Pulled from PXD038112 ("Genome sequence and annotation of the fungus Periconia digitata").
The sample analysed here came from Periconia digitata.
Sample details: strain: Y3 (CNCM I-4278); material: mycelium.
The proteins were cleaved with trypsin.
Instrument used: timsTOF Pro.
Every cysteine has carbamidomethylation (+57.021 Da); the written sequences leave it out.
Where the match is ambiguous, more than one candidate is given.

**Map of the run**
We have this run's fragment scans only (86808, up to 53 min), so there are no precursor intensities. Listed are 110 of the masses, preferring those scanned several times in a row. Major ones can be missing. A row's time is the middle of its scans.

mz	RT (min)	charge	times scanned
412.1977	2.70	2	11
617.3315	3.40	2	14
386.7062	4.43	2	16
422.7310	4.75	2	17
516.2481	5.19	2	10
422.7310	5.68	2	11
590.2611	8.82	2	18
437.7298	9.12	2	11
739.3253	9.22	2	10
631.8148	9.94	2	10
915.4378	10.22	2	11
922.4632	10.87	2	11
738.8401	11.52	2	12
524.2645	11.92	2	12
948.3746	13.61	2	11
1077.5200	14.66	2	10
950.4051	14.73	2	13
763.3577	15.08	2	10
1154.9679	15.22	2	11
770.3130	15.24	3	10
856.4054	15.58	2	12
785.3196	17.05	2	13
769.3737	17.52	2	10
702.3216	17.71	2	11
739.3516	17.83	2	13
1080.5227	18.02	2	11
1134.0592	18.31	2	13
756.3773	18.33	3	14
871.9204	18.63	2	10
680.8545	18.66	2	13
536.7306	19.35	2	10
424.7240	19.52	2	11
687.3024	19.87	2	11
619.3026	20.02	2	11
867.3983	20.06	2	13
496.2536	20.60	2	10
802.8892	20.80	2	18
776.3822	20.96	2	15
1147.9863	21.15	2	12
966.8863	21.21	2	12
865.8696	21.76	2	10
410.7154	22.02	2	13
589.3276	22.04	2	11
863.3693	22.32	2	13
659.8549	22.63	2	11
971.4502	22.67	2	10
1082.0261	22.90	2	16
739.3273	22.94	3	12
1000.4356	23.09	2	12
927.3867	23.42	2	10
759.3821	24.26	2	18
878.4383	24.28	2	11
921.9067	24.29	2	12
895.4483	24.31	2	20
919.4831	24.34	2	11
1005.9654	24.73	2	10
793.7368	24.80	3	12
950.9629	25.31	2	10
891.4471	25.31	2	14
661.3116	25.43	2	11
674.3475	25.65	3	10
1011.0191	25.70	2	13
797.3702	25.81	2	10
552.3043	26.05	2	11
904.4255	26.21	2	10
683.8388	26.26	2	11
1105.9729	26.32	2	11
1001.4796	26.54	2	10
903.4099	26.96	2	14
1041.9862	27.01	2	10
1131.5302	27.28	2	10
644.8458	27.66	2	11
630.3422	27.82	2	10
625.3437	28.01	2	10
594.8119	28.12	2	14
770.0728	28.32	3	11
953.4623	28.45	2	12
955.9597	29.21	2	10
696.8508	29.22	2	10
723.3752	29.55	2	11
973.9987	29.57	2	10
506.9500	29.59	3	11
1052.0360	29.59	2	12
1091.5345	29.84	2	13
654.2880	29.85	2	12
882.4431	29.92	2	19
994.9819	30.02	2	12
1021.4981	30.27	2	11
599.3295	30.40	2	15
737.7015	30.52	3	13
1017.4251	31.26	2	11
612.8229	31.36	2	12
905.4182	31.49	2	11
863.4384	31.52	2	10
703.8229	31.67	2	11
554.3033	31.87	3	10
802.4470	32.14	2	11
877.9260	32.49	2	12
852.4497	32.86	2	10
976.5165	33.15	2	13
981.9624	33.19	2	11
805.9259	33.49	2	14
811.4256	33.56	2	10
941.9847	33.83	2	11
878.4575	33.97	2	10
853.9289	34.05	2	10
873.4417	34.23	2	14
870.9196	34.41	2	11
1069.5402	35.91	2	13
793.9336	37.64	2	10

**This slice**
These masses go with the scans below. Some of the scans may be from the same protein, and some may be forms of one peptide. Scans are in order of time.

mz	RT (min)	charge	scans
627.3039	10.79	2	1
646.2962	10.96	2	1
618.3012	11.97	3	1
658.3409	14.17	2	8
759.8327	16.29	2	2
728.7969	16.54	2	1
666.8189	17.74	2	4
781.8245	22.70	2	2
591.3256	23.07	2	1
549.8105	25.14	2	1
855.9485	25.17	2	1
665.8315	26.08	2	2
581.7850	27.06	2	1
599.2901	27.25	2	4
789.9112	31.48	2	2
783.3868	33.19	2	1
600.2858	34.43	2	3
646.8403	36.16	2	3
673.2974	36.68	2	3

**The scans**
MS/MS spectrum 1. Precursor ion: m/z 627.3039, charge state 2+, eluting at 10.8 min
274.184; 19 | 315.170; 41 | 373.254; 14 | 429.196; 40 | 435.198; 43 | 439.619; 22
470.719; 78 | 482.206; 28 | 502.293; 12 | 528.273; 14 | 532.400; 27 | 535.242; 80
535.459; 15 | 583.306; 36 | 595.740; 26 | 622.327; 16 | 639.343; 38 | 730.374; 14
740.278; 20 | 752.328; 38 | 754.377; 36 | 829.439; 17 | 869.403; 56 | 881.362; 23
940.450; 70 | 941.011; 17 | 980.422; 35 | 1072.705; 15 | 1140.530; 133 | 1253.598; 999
Possible sequences:
  LAEADDHEVVR	99%
Peak assignments: 274.184: y2; 373.254: y3; 435.198: y7²⁺; 470.719: y8²⁺; 502.293: y4; 535.242: y9²⁺; 622.327: y5-NH3; 639.343: y5; 752.328: b7; 754.377: y6; 869.403: y7; 881.362: b8; 940.450: y8; 980.422: b9; 1140.530: y10; 1253.598: prec

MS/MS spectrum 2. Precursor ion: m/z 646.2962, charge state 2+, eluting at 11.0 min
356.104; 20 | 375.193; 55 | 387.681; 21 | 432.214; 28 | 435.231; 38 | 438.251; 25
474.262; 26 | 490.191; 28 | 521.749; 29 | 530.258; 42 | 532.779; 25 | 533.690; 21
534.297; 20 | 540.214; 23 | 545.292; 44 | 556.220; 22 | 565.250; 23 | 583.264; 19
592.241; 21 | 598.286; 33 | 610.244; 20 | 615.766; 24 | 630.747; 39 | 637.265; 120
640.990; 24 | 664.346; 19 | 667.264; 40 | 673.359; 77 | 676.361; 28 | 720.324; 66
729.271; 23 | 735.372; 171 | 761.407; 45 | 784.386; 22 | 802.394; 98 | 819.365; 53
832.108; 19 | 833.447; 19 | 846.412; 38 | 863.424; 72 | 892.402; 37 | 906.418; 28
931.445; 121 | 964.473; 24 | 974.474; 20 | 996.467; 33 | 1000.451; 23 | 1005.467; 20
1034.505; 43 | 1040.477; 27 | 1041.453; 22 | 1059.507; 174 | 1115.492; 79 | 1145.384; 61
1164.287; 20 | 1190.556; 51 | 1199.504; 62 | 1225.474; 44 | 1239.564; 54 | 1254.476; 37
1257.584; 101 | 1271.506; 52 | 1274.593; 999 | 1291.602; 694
Possible sequences:
  TMQEEQAVAER	99%
Peak assignments: 375.193: y3; 474.262: y4; 490.191: b4; 521.749: y9-NH3²⁺; 530.258: y9²⁺; 545.292: y5; 673.359: y6; 729.271: b6-H2O; 784.386: y7-H2O; 802.394: y7; 931.445: y8; 1059.507: y9; 1190.556: y10

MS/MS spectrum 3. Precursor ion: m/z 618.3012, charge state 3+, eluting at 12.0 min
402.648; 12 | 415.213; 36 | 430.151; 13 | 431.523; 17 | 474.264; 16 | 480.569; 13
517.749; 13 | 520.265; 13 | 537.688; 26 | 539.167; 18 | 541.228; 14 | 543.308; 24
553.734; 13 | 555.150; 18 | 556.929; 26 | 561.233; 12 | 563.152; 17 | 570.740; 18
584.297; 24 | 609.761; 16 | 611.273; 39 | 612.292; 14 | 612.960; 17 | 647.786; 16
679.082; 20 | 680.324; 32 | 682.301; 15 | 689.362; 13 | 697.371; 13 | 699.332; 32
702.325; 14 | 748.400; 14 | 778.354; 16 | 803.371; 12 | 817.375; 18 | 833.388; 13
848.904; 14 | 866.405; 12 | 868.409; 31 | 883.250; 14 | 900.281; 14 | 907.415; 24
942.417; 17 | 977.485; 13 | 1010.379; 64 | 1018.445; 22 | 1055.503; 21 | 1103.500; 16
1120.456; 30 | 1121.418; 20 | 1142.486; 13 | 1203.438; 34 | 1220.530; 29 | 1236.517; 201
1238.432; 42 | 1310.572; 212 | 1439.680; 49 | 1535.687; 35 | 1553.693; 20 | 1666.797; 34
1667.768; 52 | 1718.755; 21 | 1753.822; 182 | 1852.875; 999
Possible sequences:
  VSLDKPAAEQDCLHNR	99%
Peak assignments: 415.213: b4; 520.265: b10²⁺; 543.308: b5; 612.292: prec-H2O³⁺; 682.301: y5-NH3; 699.332: y5; 868.409: y15-H2O²⁺; 942.417: y7; 1142.486: y9; 1310.572: y11; 1535.687: y13-H2O; 1553.693: y13; 1666.797: y14; 1753.822: y15; 1852.875: prec

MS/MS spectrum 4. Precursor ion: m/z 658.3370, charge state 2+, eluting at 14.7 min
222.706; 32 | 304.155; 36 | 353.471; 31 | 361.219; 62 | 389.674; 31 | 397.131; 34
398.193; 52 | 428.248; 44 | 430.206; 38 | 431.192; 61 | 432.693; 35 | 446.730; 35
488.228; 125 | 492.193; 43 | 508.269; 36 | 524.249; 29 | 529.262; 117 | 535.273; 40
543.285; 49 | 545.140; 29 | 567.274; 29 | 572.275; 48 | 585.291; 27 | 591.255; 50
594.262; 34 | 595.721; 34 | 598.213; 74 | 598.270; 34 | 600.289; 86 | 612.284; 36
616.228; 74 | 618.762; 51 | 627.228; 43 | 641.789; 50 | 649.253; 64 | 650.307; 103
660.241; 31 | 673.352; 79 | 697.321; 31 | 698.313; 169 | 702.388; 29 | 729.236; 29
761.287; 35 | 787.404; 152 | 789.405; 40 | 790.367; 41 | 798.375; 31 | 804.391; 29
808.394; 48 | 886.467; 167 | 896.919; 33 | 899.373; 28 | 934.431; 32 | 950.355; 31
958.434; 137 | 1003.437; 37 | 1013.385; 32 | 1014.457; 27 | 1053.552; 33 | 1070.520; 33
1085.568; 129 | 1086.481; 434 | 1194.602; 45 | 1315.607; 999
Possible sequences:
  MVAQVNASSPGVR	90%
Peak assignments: 430.206: b4; 543.285: y11²⁺; 585.291: y6-NH3; 673.352: y7; 697.321: b7-NH3; 787.404: y8; 886.467: y9; 1085.568: y11

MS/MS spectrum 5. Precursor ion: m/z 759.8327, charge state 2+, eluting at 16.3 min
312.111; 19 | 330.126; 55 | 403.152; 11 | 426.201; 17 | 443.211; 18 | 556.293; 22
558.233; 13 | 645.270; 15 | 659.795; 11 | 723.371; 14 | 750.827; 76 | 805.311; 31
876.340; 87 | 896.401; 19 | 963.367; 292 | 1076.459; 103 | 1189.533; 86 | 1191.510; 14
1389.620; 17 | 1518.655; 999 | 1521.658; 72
Possible sequences:
  EAELISACSHMDR	99%
Peak assignments: 312.111: b3-H2O; 330.126: b3; 403.152: y6²⁺; 443.211: b4; 556.293: b5; 558.233: y4; 645.270: y5; 659.795: y11²⁺; 750.827: prec-H2O²⁺; 805.311: y6; 876.340: y7; 963.367: y8; 1076.459: y9; 1189.533: y10; 1389.620: y12; 1518.655: prec

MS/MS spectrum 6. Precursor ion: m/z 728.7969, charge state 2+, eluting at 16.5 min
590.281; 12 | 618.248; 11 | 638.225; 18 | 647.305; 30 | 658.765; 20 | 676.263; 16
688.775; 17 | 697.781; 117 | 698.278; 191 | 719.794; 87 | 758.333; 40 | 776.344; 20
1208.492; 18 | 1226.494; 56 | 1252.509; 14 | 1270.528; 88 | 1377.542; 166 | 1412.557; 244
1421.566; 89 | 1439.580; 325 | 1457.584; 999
Possible sequences:
  ADTGIAVEGASDAAR + an iron(III) ion in place of three protons (+52.911 Da) (site open)	40%
Peak assignments: 590.281: y6; 647.305: y7; 719.794: prec-H2O²⁺; 1252.509: y13-H2O; 1270.528: y13

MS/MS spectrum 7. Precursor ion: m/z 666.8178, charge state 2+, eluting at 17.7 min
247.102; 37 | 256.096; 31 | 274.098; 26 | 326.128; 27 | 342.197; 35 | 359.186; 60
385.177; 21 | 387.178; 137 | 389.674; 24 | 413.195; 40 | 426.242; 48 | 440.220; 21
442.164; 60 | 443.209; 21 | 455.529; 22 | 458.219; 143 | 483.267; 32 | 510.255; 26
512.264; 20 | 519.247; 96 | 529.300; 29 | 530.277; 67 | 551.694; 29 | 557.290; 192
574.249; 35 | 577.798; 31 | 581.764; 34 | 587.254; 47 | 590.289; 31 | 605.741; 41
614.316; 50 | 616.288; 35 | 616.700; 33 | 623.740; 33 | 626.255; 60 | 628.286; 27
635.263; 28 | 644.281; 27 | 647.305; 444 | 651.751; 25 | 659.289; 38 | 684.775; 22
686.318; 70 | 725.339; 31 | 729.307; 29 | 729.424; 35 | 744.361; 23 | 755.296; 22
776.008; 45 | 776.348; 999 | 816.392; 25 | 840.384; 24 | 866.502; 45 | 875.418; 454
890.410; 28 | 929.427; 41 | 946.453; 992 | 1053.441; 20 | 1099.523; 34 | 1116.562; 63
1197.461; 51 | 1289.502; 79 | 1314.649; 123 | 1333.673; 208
Possible sequences:
  DTGIAVEGASDAAR	99%
Peak assignments: 256.096: b3-H2O; 274.098: b3; 387.178: b4; 440.220: b5-H2O; 458.219: b5; 519.247: y5; 530.277: y11²⁺; 557.290: b6; 590.289: y6; 647.305: y7; 686.318: b7; 725.339: b8-H2O; 776.348: y8; 875.418: y9; 929.427: y10-NH3; 946.453: y10; 1099.523: y12-NH3; 1116.562: y12

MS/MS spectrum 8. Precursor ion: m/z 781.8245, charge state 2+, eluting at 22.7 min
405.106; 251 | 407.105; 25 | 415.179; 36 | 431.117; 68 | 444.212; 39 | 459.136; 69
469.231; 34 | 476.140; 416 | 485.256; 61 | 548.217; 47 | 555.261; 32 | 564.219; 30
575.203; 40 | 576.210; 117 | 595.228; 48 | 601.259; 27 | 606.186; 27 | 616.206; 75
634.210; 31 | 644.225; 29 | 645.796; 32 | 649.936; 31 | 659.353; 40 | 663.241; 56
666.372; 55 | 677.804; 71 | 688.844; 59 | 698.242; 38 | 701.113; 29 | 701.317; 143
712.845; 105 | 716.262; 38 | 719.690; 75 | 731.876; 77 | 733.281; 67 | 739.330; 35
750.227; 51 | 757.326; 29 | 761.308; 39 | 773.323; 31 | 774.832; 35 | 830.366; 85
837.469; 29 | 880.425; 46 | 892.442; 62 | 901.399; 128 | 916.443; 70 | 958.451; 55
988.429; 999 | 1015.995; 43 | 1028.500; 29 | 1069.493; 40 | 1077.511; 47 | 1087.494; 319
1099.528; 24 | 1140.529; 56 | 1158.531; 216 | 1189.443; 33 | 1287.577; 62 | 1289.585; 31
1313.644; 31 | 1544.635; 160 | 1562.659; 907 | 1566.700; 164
Possible sequences:
  CDEAVSAEYEFSR	99%
Peak assignments: 405.106: b3; 415.179: int(DEAV); 476.140: b4; 575.203: b5; 644.225: b6-H2O; 701.317: y5; 733.281: b7; 830.366: y6; 901.399: y7; 988.429: y8; 1069.493: y9-H2O; 1087.494: y9; 1140.529: y10-H2O; 1158.531: y10; 1287.577: y11

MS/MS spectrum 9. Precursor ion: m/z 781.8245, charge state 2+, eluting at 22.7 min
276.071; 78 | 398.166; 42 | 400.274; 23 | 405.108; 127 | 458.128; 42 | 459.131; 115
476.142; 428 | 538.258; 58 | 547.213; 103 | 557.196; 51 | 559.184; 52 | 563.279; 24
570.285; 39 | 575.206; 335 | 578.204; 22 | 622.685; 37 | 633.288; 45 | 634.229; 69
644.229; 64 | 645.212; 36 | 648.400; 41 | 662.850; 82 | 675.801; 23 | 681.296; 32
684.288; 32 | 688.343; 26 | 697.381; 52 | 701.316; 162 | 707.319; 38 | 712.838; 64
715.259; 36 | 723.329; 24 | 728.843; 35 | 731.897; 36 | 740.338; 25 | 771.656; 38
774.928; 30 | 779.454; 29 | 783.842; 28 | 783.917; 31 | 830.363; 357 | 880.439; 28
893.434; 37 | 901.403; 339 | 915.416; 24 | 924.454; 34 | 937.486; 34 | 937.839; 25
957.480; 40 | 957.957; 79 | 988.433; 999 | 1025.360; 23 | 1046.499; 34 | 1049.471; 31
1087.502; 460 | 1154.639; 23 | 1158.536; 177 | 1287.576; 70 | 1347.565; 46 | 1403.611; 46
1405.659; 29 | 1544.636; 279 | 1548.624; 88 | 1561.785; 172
The same precursor as scan 8 and at about the same time. The peaks in common include that scan's b5, y5, y6, y7, y8, y9, y10 and y11.
Possible sequences:
  CDEAVSAEYEFSR	99%
Peak assignments: 405.108: b3; 458.128: b4-H2O; 476.142: b4; 538.258: y4; 547.213: a5; 557.196: b5-H2O; 575.206: b5; 644.229: b6-H2O; 684.288: y5-NH3; 701.316: y5; 715.259: b7-H2O; 830.363: y6; 901.403: y7; 988.433: y8; 1087.502: y9; 1158.536: y10; 1287.576: y11

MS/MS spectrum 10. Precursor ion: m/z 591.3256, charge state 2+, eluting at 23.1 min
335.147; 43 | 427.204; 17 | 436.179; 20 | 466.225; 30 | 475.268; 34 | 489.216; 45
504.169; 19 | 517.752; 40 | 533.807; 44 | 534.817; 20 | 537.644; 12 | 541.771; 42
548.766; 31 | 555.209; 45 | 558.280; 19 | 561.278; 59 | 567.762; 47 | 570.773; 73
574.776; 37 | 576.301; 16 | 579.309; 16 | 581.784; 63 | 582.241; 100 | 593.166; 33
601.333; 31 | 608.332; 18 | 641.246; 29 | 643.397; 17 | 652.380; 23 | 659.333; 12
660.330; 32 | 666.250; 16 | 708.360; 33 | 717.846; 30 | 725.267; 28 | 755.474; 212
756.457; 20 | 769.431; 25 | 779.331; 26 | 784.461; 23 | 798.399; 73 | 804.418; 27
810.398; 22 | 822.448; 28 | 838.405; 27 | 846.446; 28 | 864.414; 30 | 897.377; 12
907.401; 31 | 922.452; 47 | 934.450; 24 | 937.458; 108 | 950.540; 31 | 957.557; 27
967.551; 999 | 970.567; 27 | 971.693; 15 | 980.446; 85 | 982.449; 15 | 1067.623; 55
Possible sequences: not identified

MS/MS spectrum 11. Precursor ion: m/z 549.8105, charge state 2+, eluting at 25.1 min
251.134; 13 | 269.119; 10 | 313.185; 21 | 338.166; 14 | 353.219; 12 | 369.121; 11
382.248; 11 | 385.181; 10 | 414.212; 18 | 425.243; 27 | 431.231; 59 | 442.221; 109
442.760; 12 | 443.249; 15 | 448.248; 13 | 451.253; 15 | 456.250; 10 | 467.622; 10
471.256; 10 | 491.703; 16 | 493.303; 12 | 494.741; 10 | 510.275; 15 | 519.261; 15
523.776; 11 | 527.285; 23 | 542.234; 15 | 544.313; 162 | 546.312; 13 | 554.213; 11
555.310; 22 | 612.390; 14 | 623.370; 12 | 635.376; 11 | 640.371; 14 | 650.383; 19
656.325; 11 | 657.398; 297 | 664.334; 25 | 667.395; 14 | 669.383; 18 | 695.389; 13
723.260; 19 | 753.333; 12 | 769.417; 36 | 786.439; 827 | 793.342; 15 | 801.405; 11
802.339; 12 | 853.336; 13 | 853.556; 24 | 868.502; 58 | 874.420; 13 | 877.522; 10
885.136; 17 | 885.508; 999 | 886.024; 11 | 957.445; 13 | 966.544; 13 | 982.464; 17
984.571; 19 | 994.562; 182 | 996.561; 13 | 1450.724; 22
Possible sequences:
  NVVEILQQR	99%
Peak assignments: 313.185: b3; 414.212: y3-NH3; 431.231: y3; 442.221: b4; 443.249: y7²⁺; 527.285: y4-NH3; 544.313: y4; 555.310: b5; 640.371: y5-NH3; 650.383: b6-H2O; 657.398: y5; 769.417: y6-NH3; 786.439: y6; 885.508: y7; 984.571: y8

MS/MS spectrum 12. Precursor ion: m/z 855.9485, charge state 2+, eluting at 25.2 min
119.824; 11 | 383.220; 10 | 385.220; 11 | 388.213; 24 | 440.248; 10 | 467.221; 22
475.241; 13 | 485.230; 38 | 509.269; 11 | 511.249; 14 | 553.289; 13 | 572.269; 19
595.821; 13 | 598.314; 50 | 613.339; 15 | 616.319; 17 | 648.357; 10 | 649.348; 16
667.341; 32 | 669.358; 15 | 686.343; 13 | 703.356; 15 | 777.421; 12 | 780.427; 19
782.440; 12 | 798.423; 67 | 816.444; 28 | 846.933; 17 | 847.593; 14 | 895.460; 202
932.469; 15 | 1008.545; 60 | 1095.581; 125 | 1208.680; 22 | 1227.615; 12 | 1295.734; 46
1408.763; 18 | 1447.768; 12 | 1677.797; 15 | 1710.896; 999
Possible sequences:
  ASSGLSISLPEGQVTHK	99%
Peak assignments: 385.220: y3; 485.230: b6-H2O; 511.249: int(PEGQV); 595.821: y11-H2O²⁺; 598.314: b7-H2O; 616.319: b7; 648.357: y12²⁺; 669.358: y6; 703.356: b8; 798.423: y7; 816.444: b9; 846.933: prec-H2O²⁺; 895.460: y8; 1008.545: y9; 1095.581: y10; 1208.680: y11; 1227.615: b13; 1408.763: y13; 1447.768: y14-H2O; 1710.896: prec

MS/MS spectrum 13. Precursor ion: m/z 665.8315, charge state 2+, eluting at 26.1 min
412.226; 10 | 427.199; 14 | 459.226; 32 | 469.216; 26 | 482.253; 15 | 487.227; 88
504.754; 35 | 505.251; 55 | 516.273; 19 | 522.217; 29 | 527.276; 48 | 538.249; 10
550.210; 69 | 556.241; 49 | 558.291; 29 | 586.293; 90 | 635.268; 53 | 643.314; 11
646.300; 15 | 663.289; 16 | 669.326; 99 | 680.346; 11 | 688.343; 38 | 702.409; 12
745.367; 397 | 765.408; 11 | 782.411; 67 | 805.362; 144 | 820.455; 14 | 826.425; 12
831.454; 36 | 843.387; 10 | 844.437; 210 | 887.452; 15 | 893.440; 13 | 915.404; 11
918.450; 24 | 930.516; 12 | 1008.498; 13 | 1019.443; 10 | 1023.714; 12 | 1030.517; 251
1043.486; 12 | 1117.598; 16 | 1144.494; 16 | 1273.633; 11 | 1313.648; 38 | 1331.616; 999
Possible sequences:
  GSGVWVGPEDSIK	90%
Peak assignments: 469.216: b5-H2O; 487.227: b5; 586.293: b6; 643.314: b7; 688.343: y6; 745.367: y7; 826.425: y8-H2O; 844.437: y8; 1030.517: y9; 1273.633: y12

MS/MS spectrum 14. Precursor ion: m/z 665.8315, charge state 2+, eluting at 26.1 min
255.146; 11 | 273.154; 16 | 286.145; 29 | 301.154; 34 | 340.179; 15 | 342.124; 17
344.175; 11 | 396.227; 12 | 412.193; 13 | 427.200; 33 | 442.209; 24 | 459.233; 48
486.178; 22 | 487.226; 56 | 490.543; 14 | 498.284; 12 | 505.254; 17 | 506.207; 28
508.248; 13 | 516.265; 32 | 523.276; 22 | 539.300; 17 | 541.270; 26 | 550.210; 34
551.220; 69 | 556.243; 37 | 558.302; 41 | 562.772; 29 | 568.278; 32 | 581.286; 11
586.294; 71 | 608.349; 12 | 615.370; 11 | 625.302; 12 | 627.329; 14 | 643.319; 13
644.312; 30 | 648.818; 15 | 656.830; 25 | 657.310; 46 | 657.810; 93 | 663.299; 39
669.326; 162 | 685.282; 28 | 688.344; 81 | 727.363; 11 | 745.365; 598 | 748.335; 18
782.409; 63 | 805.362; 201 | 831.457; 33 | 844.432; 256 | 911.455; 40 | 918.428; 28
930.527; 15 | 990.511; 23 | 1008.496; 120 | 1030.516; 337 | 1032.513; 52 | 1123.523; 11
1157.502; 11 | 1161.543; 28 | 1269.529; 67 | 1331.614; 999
Same precursor as scan 13 and at about the same time. Shared peaks include that scan's b5, b6, b7, y6, y7, y8 and y9.
Possible sequences:
  GSGVWVGPEDSIK	90%
Peak assignments: 273.154: a4; 301.154: b4; 342.124: int(PED); 459.233: a5; 487.226: b5; 558.302: a6; 568.278: b6-H2O; 586.294: b6; 625.302: b7-H2O; 643.319: b7; 656.830: prec-H2O²⁺; 657.310: prec-NH3²⁺; 688.344: y6; 727.363: y7-H2O; 745.365: y7; 844.432: y8; 1030.516: y9

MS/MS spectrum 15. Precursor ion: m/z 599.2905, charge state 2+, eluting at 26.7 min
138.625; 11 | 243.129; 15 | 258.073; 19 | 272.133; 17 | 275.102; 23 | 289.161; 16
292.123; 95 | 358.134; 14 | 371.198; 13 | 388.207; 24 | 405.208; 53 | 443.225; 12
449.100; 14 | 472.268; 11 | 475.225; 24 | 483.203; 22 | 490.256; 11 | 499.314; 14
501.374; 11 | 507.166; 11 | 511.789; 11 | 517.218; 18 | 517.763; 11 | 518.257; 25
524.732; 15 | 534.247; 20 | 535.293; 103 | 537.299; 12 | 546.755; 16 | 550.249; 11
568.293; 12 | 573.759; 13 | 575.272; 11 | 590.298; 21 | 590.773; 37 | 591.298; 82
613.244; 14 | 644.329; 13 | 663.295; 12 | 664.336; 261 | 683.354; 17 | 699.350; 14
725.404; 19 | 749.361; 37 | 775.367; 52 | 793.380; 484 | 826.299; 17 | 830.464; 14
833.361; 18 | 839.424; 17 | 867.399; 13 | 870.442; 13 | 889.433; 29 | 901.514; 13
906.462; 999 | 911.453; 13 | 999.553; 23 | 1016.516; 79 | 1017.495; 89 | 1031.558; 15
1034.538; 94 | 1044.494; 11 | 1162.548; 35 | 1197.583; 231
Possible sequences:
  YQLEEFVNR	99%
Peak assignments: 272.133: y2-NH3; 275.102: b2-NH3; 289.161: y2; 292.123: b2; 371.198: y3-NH3; 405.208: b3; 517.218: b4-NH3; 517.763: y8²⁺; 534.247: b4; 535.293: y4; 590.298: prec-H2O²⁺; 590.773: prec-NH3²⁺; 663.295: b5; 664.336: y5; 775.367: y6-H2O; 793.380: y6; 889.433: y7-NH3; 906.462: y7; 1016.516: y8-H2O; 1017.495: y8-NH3; 1034.538: y8; 1197.583: prec

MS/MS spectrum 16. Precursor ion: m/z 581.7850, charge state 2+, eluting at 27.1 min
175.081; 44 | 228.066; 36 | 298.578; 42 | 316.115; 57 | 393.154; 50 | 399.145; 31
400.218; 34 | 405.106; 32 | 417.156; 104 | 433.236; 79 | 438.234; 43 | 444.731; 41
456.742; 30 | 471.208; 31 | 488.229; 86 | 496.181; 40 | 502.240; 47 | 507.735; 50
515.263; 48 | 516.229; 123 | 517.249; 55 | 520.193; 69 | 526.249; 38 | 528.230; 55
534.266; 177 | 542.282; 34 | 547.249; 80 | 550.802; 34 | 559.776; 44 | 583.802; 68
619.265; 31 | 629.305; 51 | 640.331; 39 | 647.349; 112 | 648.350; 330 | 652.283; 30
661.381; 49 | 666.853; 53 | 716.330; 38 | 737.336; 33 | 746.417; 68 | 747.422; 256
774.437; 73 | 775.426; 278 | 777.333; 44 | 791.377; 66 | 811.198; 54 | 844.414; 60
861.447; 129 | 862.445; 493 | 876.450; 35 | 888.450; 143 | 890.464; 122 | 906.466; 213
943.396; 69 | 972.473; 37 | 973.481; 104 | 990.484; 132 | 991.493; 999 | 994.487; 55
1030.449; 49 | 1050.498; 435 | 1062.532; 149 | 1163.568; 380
Possible sequences:
  TAEDVLNCLK	99%
Peak assignments: 399.145: b4-H2O; 417.156: b4; 488.229: a5; 516.229: b5; 517.249: y4-NH3; 534.266: y4; 629.305: b6; 647.349: y5; 746.417: y6; 844.414: y7-NH3; 861.447: y7; 972.473: y8-H2O; 990.484: y8

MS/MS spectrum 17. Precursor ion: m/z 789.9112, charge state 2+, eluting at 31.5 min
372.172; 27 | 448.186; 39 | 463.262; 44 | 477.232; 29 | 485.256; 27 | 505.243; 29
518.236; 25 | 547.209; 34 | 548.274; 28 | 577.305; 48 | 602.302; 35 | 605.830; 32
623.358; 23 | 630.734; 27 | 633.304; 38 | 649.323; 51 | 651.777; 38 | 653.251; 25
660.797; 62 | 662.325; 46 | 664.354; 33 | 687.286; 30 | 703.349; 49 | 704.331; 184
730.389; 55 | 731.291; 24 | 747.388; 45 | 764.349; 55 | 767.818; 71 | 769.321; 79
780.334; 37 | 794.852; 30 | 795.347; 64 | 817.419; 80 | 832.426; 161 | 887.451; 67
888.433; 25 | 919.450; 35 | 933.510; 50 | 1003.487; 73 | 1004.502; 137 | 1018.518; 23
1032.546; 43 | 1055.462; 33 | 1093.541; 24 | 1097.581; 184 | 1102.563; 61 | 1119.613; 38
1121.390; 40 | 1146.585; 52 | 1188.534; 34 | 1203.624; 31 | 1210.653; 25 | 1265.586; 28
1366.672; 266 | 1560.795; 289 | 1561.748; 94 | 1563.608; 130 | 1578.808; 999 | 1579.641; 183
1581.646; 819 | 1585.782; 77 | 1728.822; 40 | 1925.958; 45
Possible sequences:
  LVYGGGTVGLMGEVAR	90%
Peak assignments: 602.302: y13²⁺; 662.325: y6; 832.426: y8; 1032.546: y10; 1146.585: y12; 1366.672: y14

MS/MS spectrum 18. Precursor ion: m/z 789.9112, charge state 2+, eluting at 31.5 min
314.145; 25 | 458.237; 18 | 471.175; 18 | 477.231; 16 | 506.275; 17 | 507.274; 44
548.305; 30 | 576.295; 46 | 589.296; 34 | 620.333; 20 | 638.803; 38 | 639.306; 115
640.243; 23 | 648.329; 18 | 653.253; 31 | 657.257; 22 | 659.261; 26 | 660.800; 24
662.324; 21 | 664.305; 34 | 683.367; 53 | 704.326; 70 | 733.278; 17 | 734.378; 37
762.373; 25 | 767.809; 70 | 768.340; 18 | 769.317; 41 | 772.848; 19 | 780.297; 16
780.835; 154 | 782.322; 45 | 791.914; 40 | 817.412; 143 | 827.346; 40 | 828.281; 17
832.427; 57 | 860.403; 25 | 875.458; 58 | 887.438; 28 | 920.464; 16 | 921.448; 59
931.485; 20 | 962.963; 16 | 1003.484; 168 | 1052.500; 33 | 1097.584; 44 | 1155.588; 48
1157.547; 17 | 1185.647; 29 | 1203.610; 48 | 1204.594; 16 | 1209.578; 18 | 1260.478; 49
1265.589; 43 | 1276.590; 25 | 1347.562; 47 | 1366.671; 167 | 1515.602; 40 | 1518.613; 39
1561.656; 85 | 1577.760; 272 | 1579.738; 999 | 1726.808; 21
The same precursor as scan 17 and at about the same time. Recurring here: that scan's y6, y8 and y14.
Possible sequences:
  LVYGGGTVGLMGEVAR	90%
Peak assignments: 620.333: a7; 648.329: b7; 662.324: y6; 832.427: y8; 931.485: y9; 1203.610: y13; 1366.671: y14

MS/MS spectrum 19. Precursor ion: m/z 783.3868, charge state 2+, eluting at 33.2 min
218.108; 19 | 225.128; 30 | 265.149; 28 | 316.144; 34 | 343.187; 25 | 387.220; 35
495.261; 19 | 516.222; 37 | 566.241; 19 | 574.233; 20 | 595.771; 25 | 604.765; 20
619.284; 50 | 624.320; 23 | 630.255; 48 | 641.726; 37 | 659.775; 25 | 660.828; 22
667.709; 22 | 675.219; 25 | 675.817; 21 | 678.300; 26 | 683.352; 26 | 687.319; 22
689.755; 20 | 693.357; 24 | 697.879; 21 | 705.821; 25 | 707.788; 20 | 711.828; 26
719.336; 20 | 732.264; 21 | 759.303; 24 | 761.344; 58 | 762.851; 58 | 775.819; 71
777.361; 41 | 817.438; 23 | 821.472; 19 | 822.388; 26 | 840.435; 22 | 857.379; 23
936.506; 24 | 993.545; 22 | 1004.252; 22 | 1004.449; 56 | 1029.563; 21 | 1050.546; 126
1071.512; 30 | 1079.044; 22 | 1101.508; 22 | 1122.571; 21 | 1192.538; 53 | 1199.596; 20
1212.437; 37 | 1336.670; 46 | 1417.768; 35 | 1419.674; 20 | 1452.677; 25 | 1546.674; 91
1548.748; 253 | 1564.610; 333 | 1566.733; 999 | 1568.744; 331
Possible sequences:
  LSDAEGGDLSFDLVK	85%
Peak assignments: 316.144: b3; 516.222: b5; 821.472: y7; 936.506: y8; 993.545: y9; 1050.546: y10; 1419.674: b14; 1452.677: y14

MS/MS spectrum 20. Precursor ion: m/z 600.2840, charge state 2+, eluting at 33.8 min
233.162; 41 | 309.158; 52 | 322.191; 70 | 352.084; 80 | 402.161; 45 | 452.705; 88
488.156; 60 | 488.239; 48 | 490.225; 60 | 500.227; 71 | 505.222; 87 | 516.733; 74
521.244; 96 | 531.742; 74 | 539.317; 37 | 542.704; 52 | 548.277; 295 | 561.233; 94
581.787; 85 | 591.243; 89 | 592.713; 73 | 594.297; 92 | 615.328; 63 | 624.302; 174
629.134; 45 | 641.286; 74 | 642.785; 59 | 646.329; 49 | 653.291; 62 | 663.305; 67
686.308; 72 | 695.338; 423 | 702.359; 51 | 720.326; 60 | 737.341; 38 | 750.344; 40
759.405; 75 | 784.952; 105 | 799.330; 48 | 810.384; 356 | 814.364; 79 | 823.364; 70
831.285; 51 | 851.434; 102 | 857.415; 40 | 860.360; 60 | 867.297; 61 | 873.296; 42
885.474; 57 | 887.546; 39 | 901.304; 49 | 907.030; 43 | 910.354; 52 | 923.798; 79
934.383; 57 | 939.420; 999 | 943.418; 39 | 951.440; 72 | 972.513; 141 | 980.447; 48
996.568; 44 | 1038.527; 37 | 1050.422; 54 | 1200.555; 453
Possible sequences:
  FIEDFPEFR	85%
Peak assignments: 233.162: a2; 322.191: y2; 505.222: b4; 548.277: y4; 695.338: y5; 810.384: y6; 939.420: y7

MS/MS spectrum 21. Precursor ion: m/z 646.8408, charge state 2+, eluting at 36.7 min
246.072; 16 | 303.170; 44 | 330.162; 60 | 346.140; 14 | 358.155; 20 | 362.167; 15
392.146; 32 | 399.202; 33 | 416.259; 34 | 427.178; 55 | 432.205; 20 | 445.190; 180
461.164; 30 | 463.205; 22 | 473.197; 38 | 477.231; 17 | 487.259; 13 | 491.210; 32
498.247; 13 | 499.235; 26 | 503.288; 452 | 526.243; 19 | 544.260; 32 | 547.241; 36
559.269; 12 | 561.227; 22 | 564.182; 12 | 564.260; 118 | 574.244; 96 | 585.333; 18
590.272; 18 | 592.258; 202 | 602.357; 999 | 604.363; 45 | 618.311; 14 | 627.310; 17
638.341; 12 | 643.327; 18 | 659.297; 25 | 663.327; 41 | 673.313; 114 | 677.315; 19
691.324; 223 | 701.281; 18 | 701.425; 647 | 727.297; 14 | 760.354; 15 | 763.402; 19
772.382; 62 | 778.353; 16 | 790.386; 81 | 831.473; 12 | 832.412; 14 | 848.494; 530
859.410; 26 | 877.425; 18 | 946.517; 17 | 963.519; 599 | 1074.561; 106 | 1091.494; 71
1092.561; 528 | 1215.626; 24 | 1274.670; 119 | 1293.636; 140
Possible sequences:
  SLEDFVVSLQR	99%
Peak assignments: 330.162: b3; 362.167: int(DFV); 416.259: y3; 427.178: b4-H2O; 445.190: b4; 491.210: int(EDFV); 503.288: y4; 564.260: a5; 574.244: b5-H2O; 585.333: y5-NH3; 592.258: b5; 602.357: y5; 663.327: a6; 673.313: b6-H2O; 691.324: b6; 701.425: y6; 772.382: b7-H2O; 790.386: b7; 831.473: y7-NH3; 848.494: y7; 859.410: b8-H2O; 877.425: b8; 963.519: y8; 1092.561: y9

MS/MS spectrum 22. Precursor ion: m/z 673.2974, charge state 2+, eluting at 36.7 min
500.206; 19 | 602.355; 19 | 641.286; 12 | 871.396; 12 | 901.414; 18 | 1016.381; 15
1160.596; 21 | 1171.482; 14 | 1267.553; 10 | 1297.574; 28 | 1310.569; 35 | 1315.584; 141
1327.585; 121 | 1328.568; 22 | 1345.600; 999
Possible sequences:
  SLEDFVVSLQR + an iron(III) ion in place of three protons (+52.911 Da) (site open)	40%
Peak assignments: 602.355: y5; 1171.482: b10; 1345.600: prec

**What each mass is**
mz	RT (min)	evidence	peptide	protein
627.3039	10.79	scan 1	LAEADDHEVVR	Vacuolar protein sorting-associated protein 45 (A0A9W4UBV9)
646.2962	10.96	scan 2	TMQEEQAVAER	PH domain-containing protein (A0A9W4XH08)
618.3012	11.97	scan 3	VSLDKPAAEQDCLHNR	Formamidase (A0A9W4UIF5)
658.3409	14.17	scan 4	MVAQVNASSPGVR	Vacuolar protein sorting-associated protein 45 (A0A9W4UBV9)
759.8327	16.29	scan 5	EAELISACSHMDR	Formamidase (A0A9W4UIF5)
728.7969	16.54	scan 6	ADTGIAVEGASDAAR with an iron(III) ion in place of three protons (+52.911 Da); the site is not settled (only a guess)	Plasma membrane ATPase (A0A9W4U9A9), if the peptide is right
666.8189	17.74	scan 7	DTGIAVEGASDAAR	Plasma membrane ATPase (A0A9W4U9A9)
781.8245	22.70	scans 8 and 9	CDEAVSAEYEFSR	D-xylose 1-dehydrogenase (NADP(+), D-xylono-1,5-lactone-forming) (A0A9W4UG89)
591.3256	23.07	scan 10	unknown	-
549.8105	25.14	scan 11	NVVEILQQR	Plasma membrane ATPase (A0A9W4U9A9)
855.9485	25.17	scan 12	ASSGLSISLPEGQVTHK	PH domain-containing protein (A0A9W4XH08)
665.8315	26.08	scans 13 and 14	GSGVWVGPEDSIK	D-xylose 1-dehydrogenase (NADP(+), D-xylono-1,5-lactone-forming) (A0A9W4UG89)
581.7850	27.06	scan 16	TAEDVLNCLK	Lysine decarboxylase-like protein-like protein (A0A9W4XJT7)
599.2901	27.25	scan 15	YQLEEFVNR	D-xylose 1-dehydrogenase (NADP(+), D-xylono-1,5-lactone-forming) (A0A9W4UG89)
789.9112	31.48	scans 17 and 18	LVYGGGTVGLMGEVAR	Lysine decarboxylase-like protein-like protein (A0A9W4XJT7)
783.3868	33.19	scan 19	LSDAEGGDLSFDLVK	Gelsolin-like domain-containing protein (A0A9W4UTS4)
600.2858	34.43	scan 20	FIEDFPEFR	Vacuolar protein sorting-associated protein 45 (A0A9W4UBV9)
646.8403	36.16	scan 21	SLEDFVVSLQR	Plasma membrane ATPase (A0A9W4U9A9)
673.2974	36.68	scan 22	SLEDFVVSLQR with an iron(III) ion in place of three protons (+52.911 Da) (unlocalised) (only a guess)	Plasma membrane ATPase (A0A9W4U9A9), if the peptide is right

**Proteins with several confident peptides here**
- Scans 1, 4 and 20: 3 peptides of Vacuolar protein sorting-associated protein 45 (PDIGIT_LOCUS6512, A0A9W4UBV9). These scans cover residues 118-128, 327-335 and 538-550 of its 587 residues.
- Scans 2 and 12: 2 peptides of PH domain-containing protein (PDIGIT_LOCUS4381, A0A9W4XH08). These scans cover residues 144-160 and 570-580 of its 1190 residues.
- Scans 3 and 5: 2 peptides of Formamidase (PDIGIT_LOCUS8361, A0A9W4UIF5). These scans cover residues 12-27 and 175-187 of its 414 residues.
- Scans 7, 11 and 21: 3 peptides of Plasma membrane ATPase (PDIGIT_LOCUS4206, A0A9W4U9A9). These scans cover residues 626-634, 655-668 and 919-929 of its 938 residues. Scans 6 and 22 may belong here too.
- Scans 8, 9, 13, 14 and 15: 3 peptides of D-xylose 1-dehydrogenase (NADP(+), D-xylono-1,5-lactone-forming) (PDIGIT_LOCUS8710, A0A9W4UG89). These scans cover residues 238-250, 370-378 and 384-396 of its 423 residues.
- Scans 16, 17 and 18: 2 peptides of Lysine decarboxylase-like protein-like protein (PDIGIT_LOCUS4136, A0A9W4XJT7). These scans cover residues 45-60 and 197-206 of its 222 residues.